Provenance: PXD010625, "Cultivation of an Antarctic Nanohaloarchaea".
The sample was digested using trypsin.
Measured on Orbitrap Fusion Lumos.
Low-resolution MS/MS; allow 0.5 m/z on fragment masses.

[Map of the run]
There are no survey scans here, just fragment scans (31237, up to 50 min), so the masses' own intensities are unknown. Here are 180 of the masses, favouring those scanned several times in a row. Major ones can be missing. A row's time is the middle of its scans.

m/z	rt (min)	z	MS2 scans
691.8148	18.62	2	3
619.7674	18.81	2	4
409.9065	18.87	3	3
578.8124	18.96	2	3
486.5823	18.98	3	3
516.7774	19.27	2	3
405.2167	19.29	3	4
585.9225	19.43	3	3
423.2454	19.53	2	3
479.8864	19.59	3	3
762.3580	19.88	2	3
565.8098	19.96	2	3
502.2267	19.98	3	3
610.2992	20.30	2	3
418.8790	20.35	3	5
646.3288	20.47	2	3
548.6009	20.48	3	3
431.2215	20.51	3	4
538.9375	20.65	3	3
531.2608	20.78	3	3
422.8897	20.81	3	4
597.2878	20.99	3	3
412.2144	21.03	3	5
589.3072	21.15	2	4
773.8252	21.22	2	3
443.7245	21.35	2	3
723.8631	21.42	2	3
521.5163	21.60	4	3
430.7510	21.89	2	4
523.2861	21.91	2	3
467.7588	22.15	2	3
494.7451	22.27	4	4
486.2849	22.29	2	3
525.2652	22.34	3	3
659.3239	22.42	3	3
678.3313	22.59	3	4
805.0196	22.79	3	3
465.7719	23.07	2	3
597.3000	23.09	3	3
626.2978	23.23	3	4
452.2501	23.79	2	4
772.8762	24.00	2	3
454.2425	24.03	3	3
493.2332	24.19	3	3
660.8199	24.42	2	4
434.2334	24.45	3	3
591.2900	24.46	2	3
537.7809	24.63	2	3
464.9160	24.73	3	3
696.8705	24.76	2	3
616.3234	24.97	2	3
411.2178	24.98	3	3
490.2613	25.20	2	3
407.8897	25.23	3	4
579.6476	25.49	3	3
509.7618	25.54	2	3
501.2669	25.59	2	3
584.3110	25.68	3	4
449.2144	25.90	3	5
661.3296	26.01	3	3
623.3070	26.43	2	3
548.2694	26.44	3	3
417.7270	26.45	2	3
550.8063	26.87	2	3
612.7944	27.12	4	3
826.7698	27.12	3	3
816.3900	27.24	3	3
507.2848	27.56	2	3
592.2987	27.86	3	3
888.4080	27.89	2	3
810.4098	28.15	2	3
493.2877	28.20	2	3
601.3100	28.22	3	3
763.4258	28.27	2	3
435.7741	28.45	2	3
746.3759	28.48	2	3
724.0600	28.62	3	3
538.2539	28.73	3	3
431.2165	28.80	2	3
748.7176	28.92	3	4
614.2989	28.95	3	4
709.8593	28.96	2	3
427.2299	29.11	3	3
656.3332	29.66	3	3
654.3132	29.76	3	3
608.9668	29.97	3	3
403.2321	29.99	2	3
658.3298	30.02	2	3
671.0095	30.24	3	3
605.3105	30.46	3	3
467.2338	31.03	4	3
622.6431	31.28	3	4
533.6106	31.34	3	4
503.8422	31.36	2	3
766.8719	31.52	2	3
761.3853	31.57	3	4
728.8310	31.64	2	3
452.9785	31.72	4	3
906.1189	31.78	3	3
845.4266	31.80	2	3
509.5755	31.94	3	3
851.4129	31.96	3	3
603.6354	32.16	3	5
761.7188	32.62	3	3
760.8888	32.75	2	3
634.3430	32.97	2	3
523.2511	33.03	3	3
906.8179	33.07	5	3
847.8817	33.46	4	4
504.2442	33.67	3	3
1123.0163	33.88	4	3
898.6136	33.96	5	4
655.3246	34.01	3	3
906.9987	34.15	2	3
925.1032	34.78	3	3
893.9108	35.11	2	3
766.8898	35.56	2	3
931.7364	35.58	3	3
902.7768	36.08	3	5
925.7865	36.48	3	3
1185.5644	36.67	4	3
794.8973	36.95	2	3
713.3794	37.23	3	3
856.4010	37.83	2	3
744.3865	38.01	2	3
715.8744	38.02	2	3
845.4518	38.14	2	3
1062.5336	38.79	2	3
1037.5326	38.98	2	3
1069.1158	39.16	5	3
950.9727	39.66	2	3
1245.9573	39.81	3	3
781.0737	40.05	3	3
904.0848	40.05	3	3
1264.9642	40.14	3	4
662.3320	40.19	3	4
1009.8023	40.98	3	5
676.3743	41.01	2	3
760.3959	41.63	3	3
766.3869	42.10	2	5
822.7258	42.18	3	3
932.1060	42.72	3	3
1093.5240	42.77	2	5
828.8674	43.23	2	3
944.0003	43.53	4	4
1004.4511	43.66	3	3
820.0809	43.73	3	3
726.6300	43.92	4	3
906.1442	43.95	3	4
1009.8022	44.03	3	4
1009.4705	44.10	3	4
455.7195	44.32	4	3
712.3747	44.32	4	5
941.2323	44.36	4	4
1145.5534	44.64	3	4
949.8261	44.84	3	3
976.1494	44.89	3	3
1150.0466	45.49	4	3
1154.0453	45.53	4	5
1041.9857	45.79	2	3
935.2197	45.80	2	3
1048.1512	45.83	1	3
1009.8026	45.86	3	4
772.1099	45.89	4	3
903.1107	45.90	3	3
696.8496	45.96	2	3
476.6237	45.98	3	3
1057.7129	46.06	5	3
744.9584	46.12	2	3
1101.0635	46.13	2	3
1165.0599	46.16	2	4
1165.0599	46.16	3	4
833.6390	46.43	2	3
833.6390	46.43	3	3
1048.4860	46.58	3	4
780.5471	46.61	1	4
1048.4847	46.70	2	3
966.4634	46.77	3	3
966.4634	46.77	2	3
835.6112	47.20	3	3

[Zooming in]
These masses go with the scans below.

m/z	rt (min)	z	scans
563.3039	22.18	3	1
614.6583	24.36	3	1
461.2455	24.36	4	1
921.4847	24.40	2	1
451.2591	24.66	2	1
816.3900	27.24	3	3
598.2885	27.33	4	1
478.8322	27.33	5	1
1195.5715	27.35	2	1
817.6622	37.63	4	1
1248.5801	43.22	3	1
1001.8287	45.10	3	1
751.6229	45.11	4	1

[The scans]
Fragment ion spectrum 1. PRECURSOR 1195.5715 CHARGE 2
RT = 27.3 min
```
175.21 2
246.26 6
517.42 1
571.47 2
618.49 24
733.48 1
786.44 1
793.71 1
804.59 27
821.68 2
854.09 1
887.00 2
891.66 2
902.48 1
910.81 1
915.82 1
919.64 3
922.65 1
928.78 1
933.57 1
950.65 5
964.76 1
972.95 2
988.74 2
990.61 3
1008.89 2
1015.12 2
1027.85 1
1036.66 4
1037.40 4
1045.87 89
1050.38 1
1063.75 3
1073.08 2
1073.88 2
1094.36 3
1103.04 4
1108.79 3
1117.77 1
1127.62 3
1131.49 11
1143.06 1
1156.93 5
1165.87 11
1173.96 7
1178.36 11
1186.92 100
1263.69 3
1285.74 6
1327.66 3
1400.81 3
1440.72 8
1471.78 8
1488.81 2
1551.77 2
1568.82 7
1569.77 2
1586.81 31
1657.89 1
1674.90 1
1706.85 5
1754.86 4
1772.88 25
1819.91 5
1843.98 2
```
Sequence: EGDLRLHELEAHADADTAAEAR
Estimated confidence: 0.99
Alternative assignments: n/a
Fragment annotation: y1 = 175.21; y2 = 246.26; b5 = 571.47; y6 = 618.49; y7 = 733.48; y8 or b7-NH3 = 804.59; y9 = 919.64; b8-NH3 = 933.57; b8 = 950.65; y10 = 990.61; b9 = 1063.75; b21 2+ = 1108.79; y11 = 1127.62; y21 2+ = 1131.49; parent-H2O 2+ = 1186.92; b11 = 1263.69; y13 = 1327.66; b12 = 1400.81; y14 = 1440.72; b13 = 1471.78; y15-H2O = 1551.77; b14-H2O = 1568.82; b14 = 1586.81; b15 = 1657.89; y16 = 1706.85; b16-H2O = 1754.86; b16 = 1772.88; y17 = 1819.91

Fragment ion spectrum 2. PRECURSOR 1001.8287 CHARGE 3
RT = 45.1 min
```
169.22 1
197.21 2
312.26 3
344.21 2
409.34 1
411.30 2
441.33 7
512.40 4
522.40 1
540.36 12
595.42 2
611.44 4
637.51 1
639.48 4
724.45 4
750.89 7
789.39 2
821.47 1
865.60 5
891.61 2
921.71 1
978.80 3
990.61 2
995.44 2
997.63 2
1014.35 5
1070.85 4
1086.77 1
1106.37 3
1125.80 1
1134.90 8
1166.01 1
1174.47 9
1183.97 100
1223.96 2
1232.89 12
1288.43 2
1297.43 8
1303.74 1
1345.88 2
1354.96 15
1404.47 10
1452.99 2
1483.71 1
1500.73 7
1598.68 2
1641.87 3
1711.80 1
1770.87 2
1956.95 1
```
Sequence: VPVDEVPGAIANLIDSFAAERDEGESFR
Estimated confidence: 0.99
Alternative assignments: n/a
Fragment annotation: b2 = 197.21; y3 = 409.34; b4 = 411.30; a5 = 512.40; b5 = 540.36; a6 = 611.44; b6 = 639.48; y6 = 724.45; y13 2+ = 750.89; y17 2+ = 978.80; y18 2+ = 1014.35; y19 2+ = 1070.85; y20 2+ = 1106.37; y21 2+ = 1134.90; y22-H2O 2+ or y22-NH3 2+ = 1174.47; y23 2+ = 1232.89; y24-H2O 2+ = 1288.43; y24 2+ = 1297.43; y25 2+ = 1354.96; y26 2+ = 1404.47; y13 = 1500.73

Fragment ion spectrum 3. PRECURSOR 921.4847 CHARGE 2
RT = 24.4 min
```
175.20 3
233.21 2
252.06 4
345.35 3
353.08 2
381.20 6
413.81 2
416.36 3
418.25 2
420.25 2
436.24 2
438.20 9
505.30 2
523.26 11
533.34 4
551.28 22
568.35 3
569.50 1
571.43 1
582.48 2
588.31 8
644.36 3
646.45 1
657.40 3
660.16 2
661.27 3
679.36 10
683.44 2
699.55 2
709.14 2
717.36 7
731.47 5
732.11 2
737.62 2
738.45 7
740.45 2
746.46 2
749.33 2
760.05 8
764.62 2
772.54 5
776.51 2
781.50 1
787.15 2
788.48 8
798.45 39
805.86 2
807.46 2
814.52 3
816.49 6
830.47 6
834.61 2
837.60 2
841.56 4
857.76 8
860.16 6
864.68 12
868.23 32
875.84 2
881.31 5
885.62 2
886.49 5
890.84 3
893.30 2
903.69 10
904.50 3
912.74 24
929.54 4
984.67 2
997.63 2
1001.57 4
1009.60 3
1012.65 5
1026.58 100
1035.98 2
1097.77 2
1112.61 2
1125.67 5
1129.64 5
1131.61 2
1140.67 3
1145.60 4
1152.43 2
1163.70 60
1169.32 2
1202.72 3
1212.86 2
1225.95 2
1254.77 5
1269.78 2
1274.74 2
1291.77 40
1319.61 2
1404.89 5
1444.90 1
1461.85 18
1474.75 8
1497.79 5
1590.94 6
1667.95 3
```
Sequence: GGHEGIKHPVIEGGELGR
Estimated confidence: 0.99
Alternative assignments: n/a
Fragment annotation: y1 = 175.20; b3 = 252.06; y3 = 345.35; b4 = 381.20; b5 = 438.20; a6 = 523.26; b6-H2O = 533.34; b6 = 551.28; y11 2+ = 582.48; y6 = 588.31; b7-H2O = 661.27; b7 = 679.36; y7 = 717.36; y14 2+ = 731.47; a8 = 788.48; b8-H2O = 798.45; b8 = 816.49; y8 = 830.47; y16 2+ = 864.68; parent-H2O 2+ = 912.74; y9 = 929.54; y10-NH3 = 1009.60; b10 = 1012.65; y10 = 1026.58; b11 = 1125.67; y11-H2O = 1145.60; y11 = 1163.70; b12 = 1254.77; y12-NH3 = 1274.74; y12 = 1291.77; y13 = 1404.89; y14 = 1461.85; b15 = 1497.79; y15 = 1590.94; b17 = 1667.95

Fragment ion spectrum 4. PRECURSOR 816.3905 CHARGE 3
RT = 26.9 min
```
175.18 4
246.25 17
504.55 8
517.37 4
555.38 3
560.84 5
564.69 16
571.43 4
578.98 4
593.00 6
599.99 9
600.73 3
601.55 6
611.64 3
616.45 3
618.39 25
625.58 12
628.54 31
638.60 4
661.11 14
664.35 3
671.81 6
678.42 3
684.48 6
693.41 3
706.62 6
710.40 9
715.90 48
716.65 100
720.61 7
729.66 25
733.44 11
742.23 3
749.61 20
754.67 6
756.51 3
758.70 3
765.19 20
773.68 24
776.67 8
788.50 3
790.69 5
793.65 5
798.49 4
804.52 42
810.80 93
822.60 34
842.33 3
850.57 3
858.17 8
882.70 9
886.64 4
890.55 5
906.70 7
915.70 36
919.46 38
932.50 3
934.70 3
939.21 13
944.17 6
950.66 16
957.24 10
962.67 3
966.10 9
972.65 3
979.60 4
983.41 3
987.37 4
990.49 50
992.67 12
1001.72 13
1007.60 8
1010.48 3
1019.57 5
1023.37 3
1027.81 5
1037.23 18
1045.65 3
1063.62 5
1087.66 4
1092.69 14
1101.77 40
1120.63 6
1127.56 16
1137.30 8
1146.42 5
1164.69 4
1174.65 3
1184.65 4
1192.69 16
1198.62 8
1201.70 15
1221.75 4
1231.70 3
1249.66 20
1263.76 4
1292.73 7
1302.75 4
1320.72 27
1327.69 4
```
Compared with scan 1, the neutral mass is about 57.02 Da heavier. The peaks in common include scan 1's y1, y2, y6, y7, y9, y10, y11 and y13. Shifted by that mass: that scan's b8 to 1007.60, b9 to 1120.63, b11 to 1320.72.
Sequence: EGDLRLH(+57.02)ELEAHADADTAAEAR
Estimated confidence: 0.50
Alternative assignments: EGDLRLHE(+57.02)LEAHADADTAAEAR (0.20); anything else (0.30)
Positional isomers that this scan does not fully resolve.
Fragment annotation under the best match: y1 = 175.18; y2 = 246.25; y5 = 517.37; b9 2+ = 560.84; y11 2+ = 564.69; b5 = 571.43; y12 2+ = 599.99; y6 = 618.39; b10 2+ = 625.58; b11 2+ = 661.11; y13 2+ = 664.35; b6 = 684.48; b12 2+ = 729.66; y7 = 733.44; b13 2+ = 765.19; y21 3+ = 773.68; y8 = 804.52; parent-H2O 3+ = 810.80; b14 2+ = 822.60; y16 2+ = 882.70; b16 2+ = 915.70; y9 = 919.46; y17 2+ = 939.21; b17-H2O 2+ = 957.24; b17 2+ = 966.10; y10 = 990.49; b18-H2O 2+ = 992.67; b18 2+ = 1001.72; b8 = 1007.60; b19 2+ = 1037.23; b20-H2O 2+ or a9 = 1092.69; b20 2+ = 1101.77; b9 = 1120.63; y11 = 1127.56; y12 = 1198.62; b10-H2O = 1231.70; b10 = 1249.66; b11 = 1320.72; y13 = 1327.69

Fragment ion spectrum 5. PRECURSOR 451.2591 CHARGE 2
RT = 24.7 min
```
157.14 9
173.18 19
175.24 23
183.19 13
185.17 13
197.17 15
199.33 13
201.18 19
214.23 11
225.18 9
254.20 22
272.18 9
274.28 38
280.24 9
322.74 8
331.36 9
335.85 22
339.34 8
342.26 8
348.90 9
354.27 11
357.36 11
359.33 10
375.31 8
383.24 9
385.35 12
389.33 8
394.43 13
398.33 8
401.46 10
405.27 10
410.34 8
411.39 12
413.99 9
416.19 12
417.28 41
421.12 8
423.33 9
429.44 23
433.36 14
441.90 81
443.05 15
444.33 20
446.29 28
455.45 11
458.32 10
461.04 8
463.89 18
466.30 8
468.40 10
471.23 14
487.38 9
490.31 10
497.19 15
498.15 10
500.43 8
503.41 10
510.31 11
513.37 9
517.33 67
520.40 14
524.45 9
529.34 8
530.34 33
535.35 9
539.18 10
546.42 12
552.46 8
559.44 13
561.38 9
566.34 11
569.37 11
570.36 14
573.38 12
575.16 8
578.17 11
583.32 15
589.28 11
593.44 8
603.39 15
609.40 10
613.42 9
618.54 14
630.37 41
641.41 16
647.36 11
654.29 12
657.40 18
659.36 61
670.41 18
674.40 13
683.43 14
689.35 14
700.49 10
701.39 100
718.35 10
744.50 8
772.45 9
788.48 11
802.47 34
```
Sequence: VTAIAGDVR
Estimated confidence: 0.99
Alternative assignments: n/a
Fragment annotation: y1-H2O = 157.14; a2 = 173.18; y1 = 175.24; b2-H2O = 183.19; b2 = 201.18; b3-H2O = 254.20; b3 = 272.18; y2 = 274.28; b4 = 385.35; y3 = 389.33; parent-H2O 2+ = 441.90; y4 = 446.29; b6 = 513.37; y5 = 517.33; y6 = 630.37; y7 = 701.39; y8 = 802.47

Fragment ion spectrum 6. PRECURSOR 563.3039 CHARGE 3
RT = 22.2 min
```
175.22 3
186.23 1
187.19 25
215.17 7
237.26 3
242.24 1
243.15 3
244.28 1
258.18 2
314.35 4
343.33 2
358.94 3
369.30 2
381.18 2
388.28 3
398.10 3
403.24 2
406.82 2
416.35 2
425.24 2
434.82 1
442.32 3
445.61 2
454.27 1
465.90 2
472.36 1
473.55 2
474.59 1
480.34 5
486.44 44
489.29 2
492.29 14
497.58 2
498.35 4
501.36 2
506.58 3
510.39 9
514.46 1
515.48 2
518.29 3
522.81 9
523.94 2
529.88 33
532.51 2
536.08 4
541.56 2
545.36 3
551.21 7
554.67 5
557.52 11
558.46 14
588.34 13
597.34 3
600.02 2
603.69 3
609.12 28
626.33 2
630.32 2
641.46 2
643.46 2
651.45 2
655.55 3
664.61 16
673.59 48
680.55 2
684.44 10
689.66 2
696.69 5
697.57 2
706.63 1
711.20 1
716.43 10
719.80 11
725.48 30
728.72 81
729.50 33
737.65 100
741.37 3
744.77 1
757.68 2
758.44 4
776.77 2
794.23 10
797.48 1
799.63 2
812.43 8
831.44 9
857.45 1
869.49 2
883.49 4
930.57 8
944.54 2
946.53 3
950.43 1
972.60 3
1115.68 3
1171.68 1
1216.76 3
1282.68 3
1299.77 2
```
Sequence: no peptide assigned

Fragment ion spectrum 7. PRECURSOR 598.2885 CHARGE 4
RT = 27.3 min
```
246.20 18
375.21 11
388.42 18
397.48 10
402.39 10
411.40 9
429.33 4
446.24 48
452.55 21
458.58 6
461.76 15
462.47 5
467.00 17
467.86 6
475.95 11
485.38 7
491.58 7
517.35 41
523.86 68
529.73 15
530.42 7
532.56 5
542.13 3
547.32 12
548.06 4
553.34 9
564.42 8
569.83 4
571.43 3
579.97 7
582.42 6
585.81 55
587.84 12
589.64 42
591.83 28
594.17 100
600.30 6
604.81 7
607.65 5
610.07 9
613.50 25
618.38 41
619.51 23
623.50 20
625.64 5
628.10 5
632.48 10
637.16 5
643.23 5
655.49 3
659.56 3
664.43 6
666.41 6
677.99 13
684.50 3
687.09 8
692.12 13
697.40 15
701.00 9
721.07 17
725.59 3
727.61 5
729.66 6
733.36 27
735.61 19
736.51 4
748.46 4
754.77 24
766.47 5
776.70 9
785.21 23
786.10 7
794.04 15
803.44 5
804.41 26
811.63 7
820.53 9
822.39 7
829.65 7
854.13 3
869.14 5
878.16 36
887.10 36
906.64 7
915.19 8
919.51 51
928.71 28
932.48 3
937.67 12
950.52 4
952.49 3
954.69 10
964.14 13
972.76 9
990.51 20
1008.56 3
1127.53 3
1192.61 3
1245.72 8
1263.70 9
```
Same neutral mass as scan 1, at another charge and at about the same time. Shared peaks include that scan's b8, b11, y2, y6, y7, y9, y10 and y11.
Sequence: EGDLRLHELEAHADADTAAEAR
Estimated confidence: 0.99
Alternative assignments: n/a
Fragment annotation: y2 = 246.20; y3 = 375.21; b7 2+ = 411.40; y4 = 446.24; b8 2+ = 475.95; y5 = 517.35; b5-H2O or b15 3+ = 553.34; y11 2+ = 564.42; b5 = 571.43; parent-H2O 4+ = 594.17; y6 = 618.38; b11-H2O 2+ = 623.50; b11 2+ = 632.48; y13 2+ = 664.43; b6-H2O = 666.41; b6 = 684.50; b12-H2O 2+ = 692.12; y19 3+ = 697.40; b12 2+ = 701.00; y14 2+ = 721.07; y7 = 733.36; y20 3+ = 735.61; b14 2+ = 794.04; b7-H2O = 803.44; y8 = 804.41; b15-H2O 2+ = 820.53; y16 2+ = 854.13; b16-H2O 2+ = 878.16; b16 2+ = 887.10; y9 = 919.51; b17-H2O 2+ = 928.71; b8-H2O = 932.48; b17 2+ = 937.67; b8 = 950.52; b18-H2O 2+ = 964.14; y10 = 990.51; b19 2+ = 1008.56; y11 = 1127.53; b10 = 1192.61; b11 = 1263.70

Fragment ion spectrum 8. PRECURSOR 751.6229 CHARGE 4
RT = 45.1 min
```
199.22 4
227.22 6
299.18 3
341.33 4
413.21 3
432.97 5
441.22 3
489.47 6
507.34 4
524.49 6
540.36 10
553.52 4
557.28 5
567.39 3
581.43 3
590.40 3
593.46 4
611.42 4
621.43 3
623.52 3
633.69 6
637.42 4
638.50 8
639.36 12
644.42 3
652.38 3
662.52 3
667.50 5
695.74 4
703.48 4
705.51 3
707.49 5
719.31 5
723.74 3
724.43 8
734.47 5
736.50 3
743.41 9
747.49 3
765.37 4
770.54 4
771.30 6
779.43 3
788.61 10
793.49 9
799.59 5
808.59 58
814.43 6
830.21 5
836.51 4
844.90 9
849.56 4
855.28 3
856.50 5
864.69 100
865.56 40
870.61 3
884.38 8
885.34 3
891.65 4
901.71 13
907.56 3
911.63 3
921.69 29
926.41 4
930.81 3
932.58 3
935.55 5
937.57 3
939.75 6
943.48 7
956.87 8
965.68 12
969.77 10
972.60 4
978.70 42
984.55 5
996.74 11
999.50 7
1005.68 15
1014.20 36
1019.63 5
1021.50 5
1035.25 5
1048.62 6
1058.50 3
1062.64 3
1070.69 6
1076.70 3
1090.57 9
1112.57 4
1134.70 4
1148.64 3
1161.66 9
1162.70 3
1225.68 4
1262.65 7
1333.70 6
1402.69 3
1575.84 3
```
Same neutral mass as scan 2, in a different charge state and at about the same time. Recurring here: that scan's b5, b6, y6, y17 2+, y18 2+ and y19 2+.
Sequence: VPVDEVPGAIANLIDSFAAERDEGESFR
Estimated confidence: 0.90
Alternative assignments: n/a
Fragment annotation: b5 = 540.36; b6-H2O = 621.43; b13 2+ = 638.50; b6 = 639.36; y6 = 724.43; b7 = 736.50; b15-H2O 2+ = 743.41; b8 = 793.49; y14 2+ = 808.59; y15 2+ or b9 = 864.69; y16 2+ = 921.69; y17-H2O 2+ = 969.77; y17 2+ = 978.70; y18 2+ = 1014.20; b11 = 1048.62; y19 2+ = 1070.69

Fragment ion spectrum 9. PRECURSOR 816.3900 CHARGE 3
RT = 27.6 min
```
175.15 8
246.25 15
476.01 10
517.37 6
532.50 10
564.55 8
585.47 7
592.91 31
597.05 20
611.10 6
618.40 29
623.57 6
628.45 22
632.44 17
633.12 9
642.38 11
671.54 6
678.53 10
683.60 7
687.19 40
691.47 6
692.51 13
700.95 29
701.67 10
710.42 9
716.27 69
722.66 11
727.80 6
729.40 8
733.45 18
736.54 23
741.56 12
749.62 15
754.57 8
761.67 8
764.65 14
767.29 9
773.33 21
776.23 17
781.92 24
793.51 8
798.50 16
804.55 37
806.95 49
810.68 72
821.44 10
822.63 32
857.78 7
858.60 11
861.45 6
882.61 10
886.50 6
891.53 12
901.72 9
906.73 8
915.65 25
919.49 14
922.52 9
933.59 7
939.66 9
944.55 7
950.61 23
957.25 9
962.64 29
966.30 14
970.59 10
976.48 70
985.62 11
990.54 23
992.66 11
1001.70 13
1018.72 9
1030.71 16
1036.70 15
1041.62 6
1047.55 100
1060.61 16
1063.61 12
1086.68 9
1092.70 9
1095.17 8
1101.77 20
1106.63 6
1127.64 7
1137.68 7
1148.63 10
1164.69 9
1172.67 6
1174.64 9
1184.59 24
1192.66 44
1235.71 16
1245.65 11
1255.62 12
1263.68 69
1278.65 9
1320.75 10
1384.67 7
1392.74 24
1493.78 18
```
Relative to scan 1, the neutral mass is about 57.02 Da heavier. The peaks in common include that scan's b8, b9, b11, y1, y2, y6 and y7. Moved by the same mass: scan 1's y9 to 976.48, y10 to 1047.55, y11 to 1184.59, y13 to 1384.67.
Sequence: EGDLRLHELEAHAD(+57.02)ADTAAEAR
Estimated confidence: 0.50
Alternative assignments: EGDLRLHELEAH(+57.02)ADADTAAEAR (0.20); anything else (0.30)
Positional isomers that this scan does not fully resolve.
Fragment annotation under the best match: y1 = 175.15; y2 = 246.25; b8 2+ = 476.01; y5 = 517.37; b9 2+ = 532.50; y11 2+ = 592.91; b10 2+ = 597.05; y6 = 618.40; b11-H2O 2+ = 623.57; y12 2+ = 628.45; b11 2+ = 632.44; b12 2+ = 700.95; y19 3+ = 716.27; y7 = 733.45; b13 2+ = 736.54; y14 2+ = 749.62; y20 3+ = 754.57; a7 = 793.51; y8 = 804.55; parent-H2O 3+ = 810.68; b7 = 821.44; b14 2+ = 822.63; y16 2+ = 882.61; b16 2+ = 915.65; a8 = 922.52; b8-NH3 = 933.59; b8 = 950.61; b17 2+ = 966.30; y9 = 976.48; b18-H2O 2+ = 992.66; b18 2+ = 1001.70; y10 = 1047.55; b9 = 1063.61; b20-H2O 2+ = 1092.70; b20 2+ = 1101.77; a10 = 1164.69; b10-H2O = 1174.64; y11 = 1184.59; b10 = 1192.66; b11-H2O = 1245.65; y12 = 1255.62; b11 = 1263.68; y13 = 1384.67

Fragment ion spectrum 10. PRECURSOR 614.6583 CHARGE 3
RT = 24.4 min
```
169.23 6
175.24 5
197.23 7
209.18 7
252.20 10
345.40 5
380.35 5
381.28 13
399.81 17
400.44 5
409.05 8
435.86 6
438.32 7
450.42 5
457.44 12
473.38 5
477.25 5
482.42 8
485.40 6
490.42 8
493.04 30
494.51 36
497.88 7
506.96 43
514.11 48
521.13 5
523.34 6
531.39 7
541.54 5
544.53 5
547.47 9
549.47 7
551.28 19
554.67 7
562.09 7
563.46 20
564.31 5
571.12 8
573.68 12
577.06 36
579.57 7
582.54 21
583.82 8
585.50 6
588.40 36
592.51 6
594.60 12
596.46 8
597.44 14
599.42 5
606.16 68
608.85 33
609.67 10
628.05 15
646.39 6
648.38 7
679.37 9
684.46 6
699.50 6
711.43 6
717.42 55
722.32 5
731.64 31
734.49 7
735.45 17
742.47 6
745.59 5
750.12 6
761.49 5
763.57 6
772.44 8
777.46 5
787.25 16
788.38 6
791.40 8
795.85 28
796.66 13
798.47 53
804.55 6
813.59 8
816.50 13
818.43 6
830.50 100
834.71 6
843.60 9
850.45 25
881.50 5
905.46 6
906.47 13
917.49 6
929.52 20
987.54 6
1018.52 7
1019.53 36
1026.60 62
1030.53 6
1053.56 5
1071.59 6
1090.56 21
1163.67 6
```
The same neutral mass as scan 3, in a different charge state and at about the same time. Recurring here: that scan's y6, y7, y8, y9, y10, y11, y11 2+ and y14 2+.
Sequence: GGHEGIKHPVIEGGELGR
Estimated confidence: 0.99
Alternative assignments: n/a
Fragment annotation: y1 = 175.24; b3 = 252.20; y3 = 345.40; b4 = 381.28; b8 2+ = 409.05; b9 2+ = 457.44; b10 2+ = 506.96; y10 2+ = 514.11; y5 = 531.39; b6 = 551.28; b11 2+ = 563.46; y16 3+ = 577.06; y11 2+ = 582.54; y6 = 588.40; parent-H2O 3+ = 608.85; b12 2+ = 628.05; y12 2+ = 646.39; b7 = 679.37; y7 = 717.42; y14 2+ = 731.64; y15 2+ = 795.85; b8-H2O = 798.47; b8 = 816.50; y8 = 830.50; y9 = 929.52; y10 = 1026.60; y11 = 1163.67

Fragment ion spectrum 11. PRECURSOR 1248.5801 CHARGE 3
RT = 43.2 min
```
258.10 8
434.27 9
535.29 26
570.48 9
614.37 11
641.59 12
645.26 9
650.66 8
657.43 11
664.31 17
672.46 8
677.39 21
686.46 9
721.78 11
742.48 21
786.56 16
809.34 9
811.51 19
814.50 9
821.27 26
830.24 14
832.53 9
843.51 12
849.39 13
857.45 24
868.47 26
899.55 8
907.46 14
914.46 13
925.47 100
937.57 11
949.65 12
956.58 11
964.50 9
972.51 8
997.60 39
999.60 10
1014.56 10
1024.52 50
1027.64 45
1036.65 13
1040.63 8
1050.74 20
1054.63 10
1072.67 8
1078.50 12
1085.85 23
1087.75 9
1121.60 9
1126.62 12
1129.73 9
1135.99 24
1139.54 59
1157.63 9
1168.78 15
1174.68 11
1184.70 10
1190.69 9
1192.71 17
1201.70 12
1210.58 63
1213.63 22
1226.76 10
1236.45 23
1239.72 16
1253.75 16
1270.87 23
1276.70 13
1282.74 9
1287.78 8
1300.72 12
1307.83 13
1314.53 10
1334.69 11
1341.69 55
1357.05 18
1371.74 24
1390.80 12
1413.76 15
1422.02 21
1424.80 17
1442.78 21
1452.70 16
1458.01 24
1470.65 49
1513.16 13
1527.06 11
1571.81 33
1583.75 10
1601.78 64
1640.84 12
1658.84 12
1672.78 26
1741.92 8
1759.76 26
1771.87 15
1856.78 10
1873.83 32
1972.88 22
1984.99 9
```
Sequence: no confident match

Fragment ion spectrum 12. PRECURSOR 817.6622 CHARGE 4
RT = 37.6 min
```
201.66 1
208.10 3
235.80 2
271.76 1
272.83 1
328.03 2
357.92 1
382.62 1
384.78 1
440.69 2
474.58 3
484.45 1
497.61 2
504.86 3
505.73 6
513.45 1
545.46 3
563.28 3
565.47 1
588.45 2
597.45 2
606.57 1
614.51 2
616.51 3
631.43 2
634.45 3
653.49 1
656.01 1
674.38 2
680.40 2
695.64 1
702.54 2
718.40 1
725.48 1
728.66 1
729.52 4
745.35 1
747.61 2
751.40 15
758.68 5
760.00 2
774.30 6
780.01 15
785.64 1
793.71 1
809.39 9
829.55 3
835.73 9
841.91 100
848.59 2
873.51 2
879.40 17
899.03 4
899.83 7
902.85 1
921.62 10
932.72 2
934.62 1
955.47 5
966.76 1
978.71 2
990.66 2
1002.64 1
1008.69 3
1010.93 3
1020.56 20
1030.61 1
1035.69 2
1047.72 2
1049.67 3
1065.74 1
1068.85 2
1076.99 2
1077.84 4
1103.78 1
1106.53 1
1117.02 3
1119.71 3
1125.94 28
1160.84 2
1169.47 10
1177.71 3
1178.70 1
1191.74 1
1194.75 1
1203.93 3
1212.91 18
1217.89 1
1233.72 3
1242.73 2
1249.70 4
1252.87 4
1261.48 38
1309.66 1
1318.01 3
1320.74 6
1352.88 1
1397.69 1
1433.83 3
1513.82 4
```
Sequence: SFEGAAALPSSPDQLIKVFGEDEPERPQPR
Estimated confidence: 0.99
Alternative assignments: n/a
Fragment annotation: y8 2+ = 504.86; b6-H2O = 545.46; b6 = 563.28; b7 = 634.45; b8-H2O = 729.52; y20 3+ = 780.01; y15 2+ = 899.03; y19 2+ = 1125.94; y20 2+ = 1169.47; y21-H2O 2+ = 1203.93; y21 2+ = 1212.91; y22 2+ = 1261.48; y23 2+ = 1318.01

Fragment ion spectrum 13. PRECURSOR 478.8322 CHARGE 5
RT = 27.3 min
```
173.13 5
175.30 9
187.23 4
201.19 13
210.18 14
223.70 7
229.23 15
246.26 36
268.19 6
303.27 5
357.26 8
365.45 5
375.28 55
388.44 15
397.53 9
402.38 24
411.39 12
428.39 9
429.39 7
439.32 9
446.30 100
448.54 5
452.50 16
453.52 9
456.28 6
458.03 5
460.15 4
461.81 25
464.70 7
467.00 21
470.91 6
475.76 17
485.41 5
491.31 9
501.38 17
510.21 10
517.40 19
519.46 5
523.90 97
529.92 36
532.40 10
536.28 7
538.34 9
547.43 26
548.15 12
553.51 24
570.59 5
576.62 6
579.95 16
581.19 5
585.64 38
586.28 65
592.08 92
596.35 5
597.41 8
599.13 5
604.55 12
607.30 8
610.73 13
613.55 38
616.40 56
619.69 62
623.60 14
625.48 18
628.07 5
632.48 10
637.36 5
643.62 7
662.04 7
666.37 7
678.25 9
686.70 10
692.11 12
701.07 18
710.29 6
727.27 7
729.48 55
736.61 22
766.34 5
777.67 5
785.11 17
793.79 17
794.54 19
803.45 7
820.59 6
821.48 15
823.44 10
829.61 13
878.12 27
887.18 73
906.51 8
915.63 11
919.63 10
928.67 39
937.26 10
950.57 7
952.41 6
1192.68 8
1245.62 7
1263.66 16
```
The same neutral mass as scan 7, in a different charge state and at about the same time. Recurring here: scan 7's b11 2+, b12 2+, b16 2+, y2, y3, y4, y5 and y9.
Sequence: EGDLRLHELEAHADADTAAEAR
Estimated confidence: 0.99
Alternative assignments: n/a
Fragment annotation: y1 = 175.30; b2 = 187.23; y4 2+ = 223.70; y2-NH3 = 229.23; y2 = 246.26; y3-H2O = 357.26; y3 = 375.28; b7 2+ = 411.39; y4-H2O = 428.39; y4 = 446.30; y5 = 517.40; b14 3+ = 529.92; b9 2+ = 532.40; b15 3+ or b5-H2O = 553.51; b16 3+ = 592.08; b11-H2O 2+ = 623.60; b17 3+ = 625.48; b11 2+ = 632.48; b6-H2O = 666.37; b12-H2O 2+ = 692.11; b12 2+ = 701.07; b13 2+ = 736.61; b7-H2O = 803.45; b7 = 821.48; b15 2+ = 829.61; b16-H2O 2+ = 878.12; b16 2+ = 887.18; y9 = 919.63; b17-H2O 2+ = 928.67; b8 = 950.57; b10 = 1192.68; b11 = 1263.66

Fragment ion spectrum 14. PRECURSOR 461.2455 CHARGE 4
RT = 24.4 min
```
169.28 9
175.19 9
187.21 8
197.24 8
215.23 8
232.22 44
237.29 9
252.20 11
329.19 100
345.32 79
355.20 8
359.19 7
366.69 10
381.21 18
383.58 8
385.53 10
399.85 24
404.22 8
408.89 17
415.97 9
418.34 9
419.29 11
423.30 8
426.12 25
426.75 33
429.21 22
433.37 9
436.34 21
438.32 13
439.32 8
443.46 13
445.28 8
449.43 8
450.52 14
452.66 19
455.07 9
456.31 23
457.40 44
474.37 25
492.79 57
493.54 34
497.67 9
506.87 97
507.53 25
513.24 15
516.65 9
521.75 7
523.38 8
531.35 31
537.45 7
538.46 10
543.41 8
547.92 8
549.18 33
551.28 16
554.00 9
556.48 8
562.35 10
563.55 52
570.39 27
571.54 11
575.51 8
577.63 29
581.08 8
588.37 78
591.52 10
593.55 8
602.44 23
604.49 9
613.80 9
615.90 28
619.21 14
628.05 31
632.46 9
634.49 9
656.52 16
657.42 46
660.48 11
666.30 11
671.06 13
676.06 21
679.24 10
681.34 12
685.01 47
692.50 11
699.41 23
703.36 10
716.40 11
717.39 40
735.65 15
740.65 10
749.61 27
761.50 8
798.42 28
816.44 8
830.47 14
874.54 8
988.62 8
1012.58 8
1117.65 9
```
The same neutral mass as scan 10, at another charge and at about the same time. The peaks in common include that scan's b11 2+, b12 2+, y1, y3, y5, y6, y7 and y8.
Sequence: GGHEGIKHPVIEGGELGR
Estimated confidence: 0.99
Alternative assignments: n/a
Fragment annotation: y1 = 175.19; y2-NH3 = 215.23; y2 = 232.22; b3 = 252.20; y3 = 345.32; y7 2+ = 359.19; b4 = 381.21; b8 2+ = 408.89; y8 2+ = 415.97; b5 = 438.32; y4-H2O or y9-H2O 2+ = 456.31; b9 2+ = 457.40; y4 = 474.37; b10 2+ = 506.87; y5 = 531.35; b6 = 551.28; b11 2+ = 563.55; y6-H2O = 570.39; y6-H2O iso1 = 571.54; y6 = 588.37; b12 2+ = 628.05; b13 2+ = 656.52; b14 2+ = 685.01; y7-H2O = 699.41; y7 = 717.39; b15 2+ = 749.61; b8-H2O = 798.42; b8 = 816.44; y8 = 830.47; b10 = 1012.58

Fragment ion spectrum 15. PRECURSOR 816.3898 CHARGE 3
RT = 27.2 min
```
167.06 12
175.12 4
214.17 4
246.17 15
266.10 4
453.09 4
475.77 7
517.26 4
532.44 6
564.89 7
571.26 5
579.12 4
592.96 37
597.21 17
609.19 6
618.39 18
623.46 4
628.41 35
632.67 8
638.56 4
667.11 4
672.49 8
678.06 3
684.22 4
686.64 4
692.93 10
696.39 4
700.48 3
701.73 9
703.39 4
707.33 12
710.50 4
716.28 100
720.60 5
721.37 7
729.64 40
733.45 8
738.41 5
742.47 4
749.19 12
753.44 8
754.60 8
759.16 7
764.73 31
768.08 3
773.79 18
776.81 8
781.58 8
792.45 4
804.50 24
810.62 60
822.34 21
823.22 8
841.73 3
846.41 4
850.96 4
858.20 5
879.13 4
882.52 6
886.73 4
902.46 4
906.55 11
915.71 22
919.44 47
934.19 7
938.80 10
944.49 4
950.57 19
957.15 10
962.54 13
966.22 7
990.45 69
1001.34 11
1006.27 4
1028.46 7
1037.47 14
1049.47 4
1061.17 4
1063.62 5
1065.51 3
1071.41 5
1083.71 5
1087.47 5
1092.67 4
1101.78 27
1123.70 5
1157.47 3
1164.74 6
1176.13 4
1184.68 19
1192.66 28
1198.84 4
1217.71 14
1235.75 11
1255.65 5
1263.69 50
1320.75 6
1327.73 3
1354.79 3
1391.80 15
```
Relative to scan 1, the neutral mass is about 57.02 Da heavier. The peaks in common include that scan's b9, b11, y1, y2, y6, y7, y9 and y10. Moved by the same mass: scan 1's y11 to 1184.68.
Sequence: EGDLRLHELEAH(+57.02)ADADTAAEAR
Estimated confidence: 0.90
Alternative assignments: n/a
Fragment annotation: y1 = 175.12; y2 = 246.17; b8 2+ = 475.77; y5 = 517.26; b5 = 571.26; y11 2+ = 592.96; b10 2+ = 597.21; y6 = 618.39; y12 2+ = 628.41; b11 2+ = 632.67; y13 2+ = 692.93; y19 3+ = 716.28; b12 2+ = 729.64; y7 = 733.45; y20 3+ = 754.60; b13 2+ = 764.73; y21 3+ = 773.79; y8 or b7-NH3 = 804.50; parent-H2O 3+ = 810.62; b14 2+ = 822.34; y16 2+ = 882.52; y9-NH3 = 902.46; b16-H2O 2+ = 906.55; b16 2+ = 915.71; y9 = 919.44; y17 2+ = 938.80; b8 = 950.57; b17-H2O 2+ = 957.15; y10 = 990.45; b18 2+ = 1001.34; b19 2+ = 1037.47; b9 = 1063.62; b20 2+ = 1101.78; y11 = 1184.68; b10 = 1192.66; y12 = 1255.65; b11 = 1263.69

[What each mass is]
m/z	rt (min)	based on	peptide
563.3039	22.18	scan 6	no label
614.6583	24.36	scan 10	GGHEGIKHPVIEGGELGR
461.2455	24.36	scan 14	GGHEGIKHPVIEGGELGR
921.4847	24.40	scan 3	GGHEGIKHPVIEGGELGR
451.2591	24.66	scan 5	VTAIAGDVR
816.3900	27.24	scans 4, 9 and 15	EGDLRLHELEAH(+57.02)ADADTAAEAR
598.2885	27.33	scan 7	EGDLRLHELEAHADADTAAEAR
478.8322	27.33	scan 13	EGDLRLHELEAHADADTAAEAR
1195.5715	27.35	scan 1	EGDLRLHELEAHADADTAAEAR
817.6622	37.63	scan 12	SFEGAAALPSSPDQLIKVFGEDEPERPQPR
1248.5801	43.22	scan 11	no label
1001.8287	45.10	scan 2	VPVDEVPGAIANLIDSFAAERDEGESFR
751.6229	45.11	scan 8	VPVDEVPGAIANLIDSFAAERDEGESFR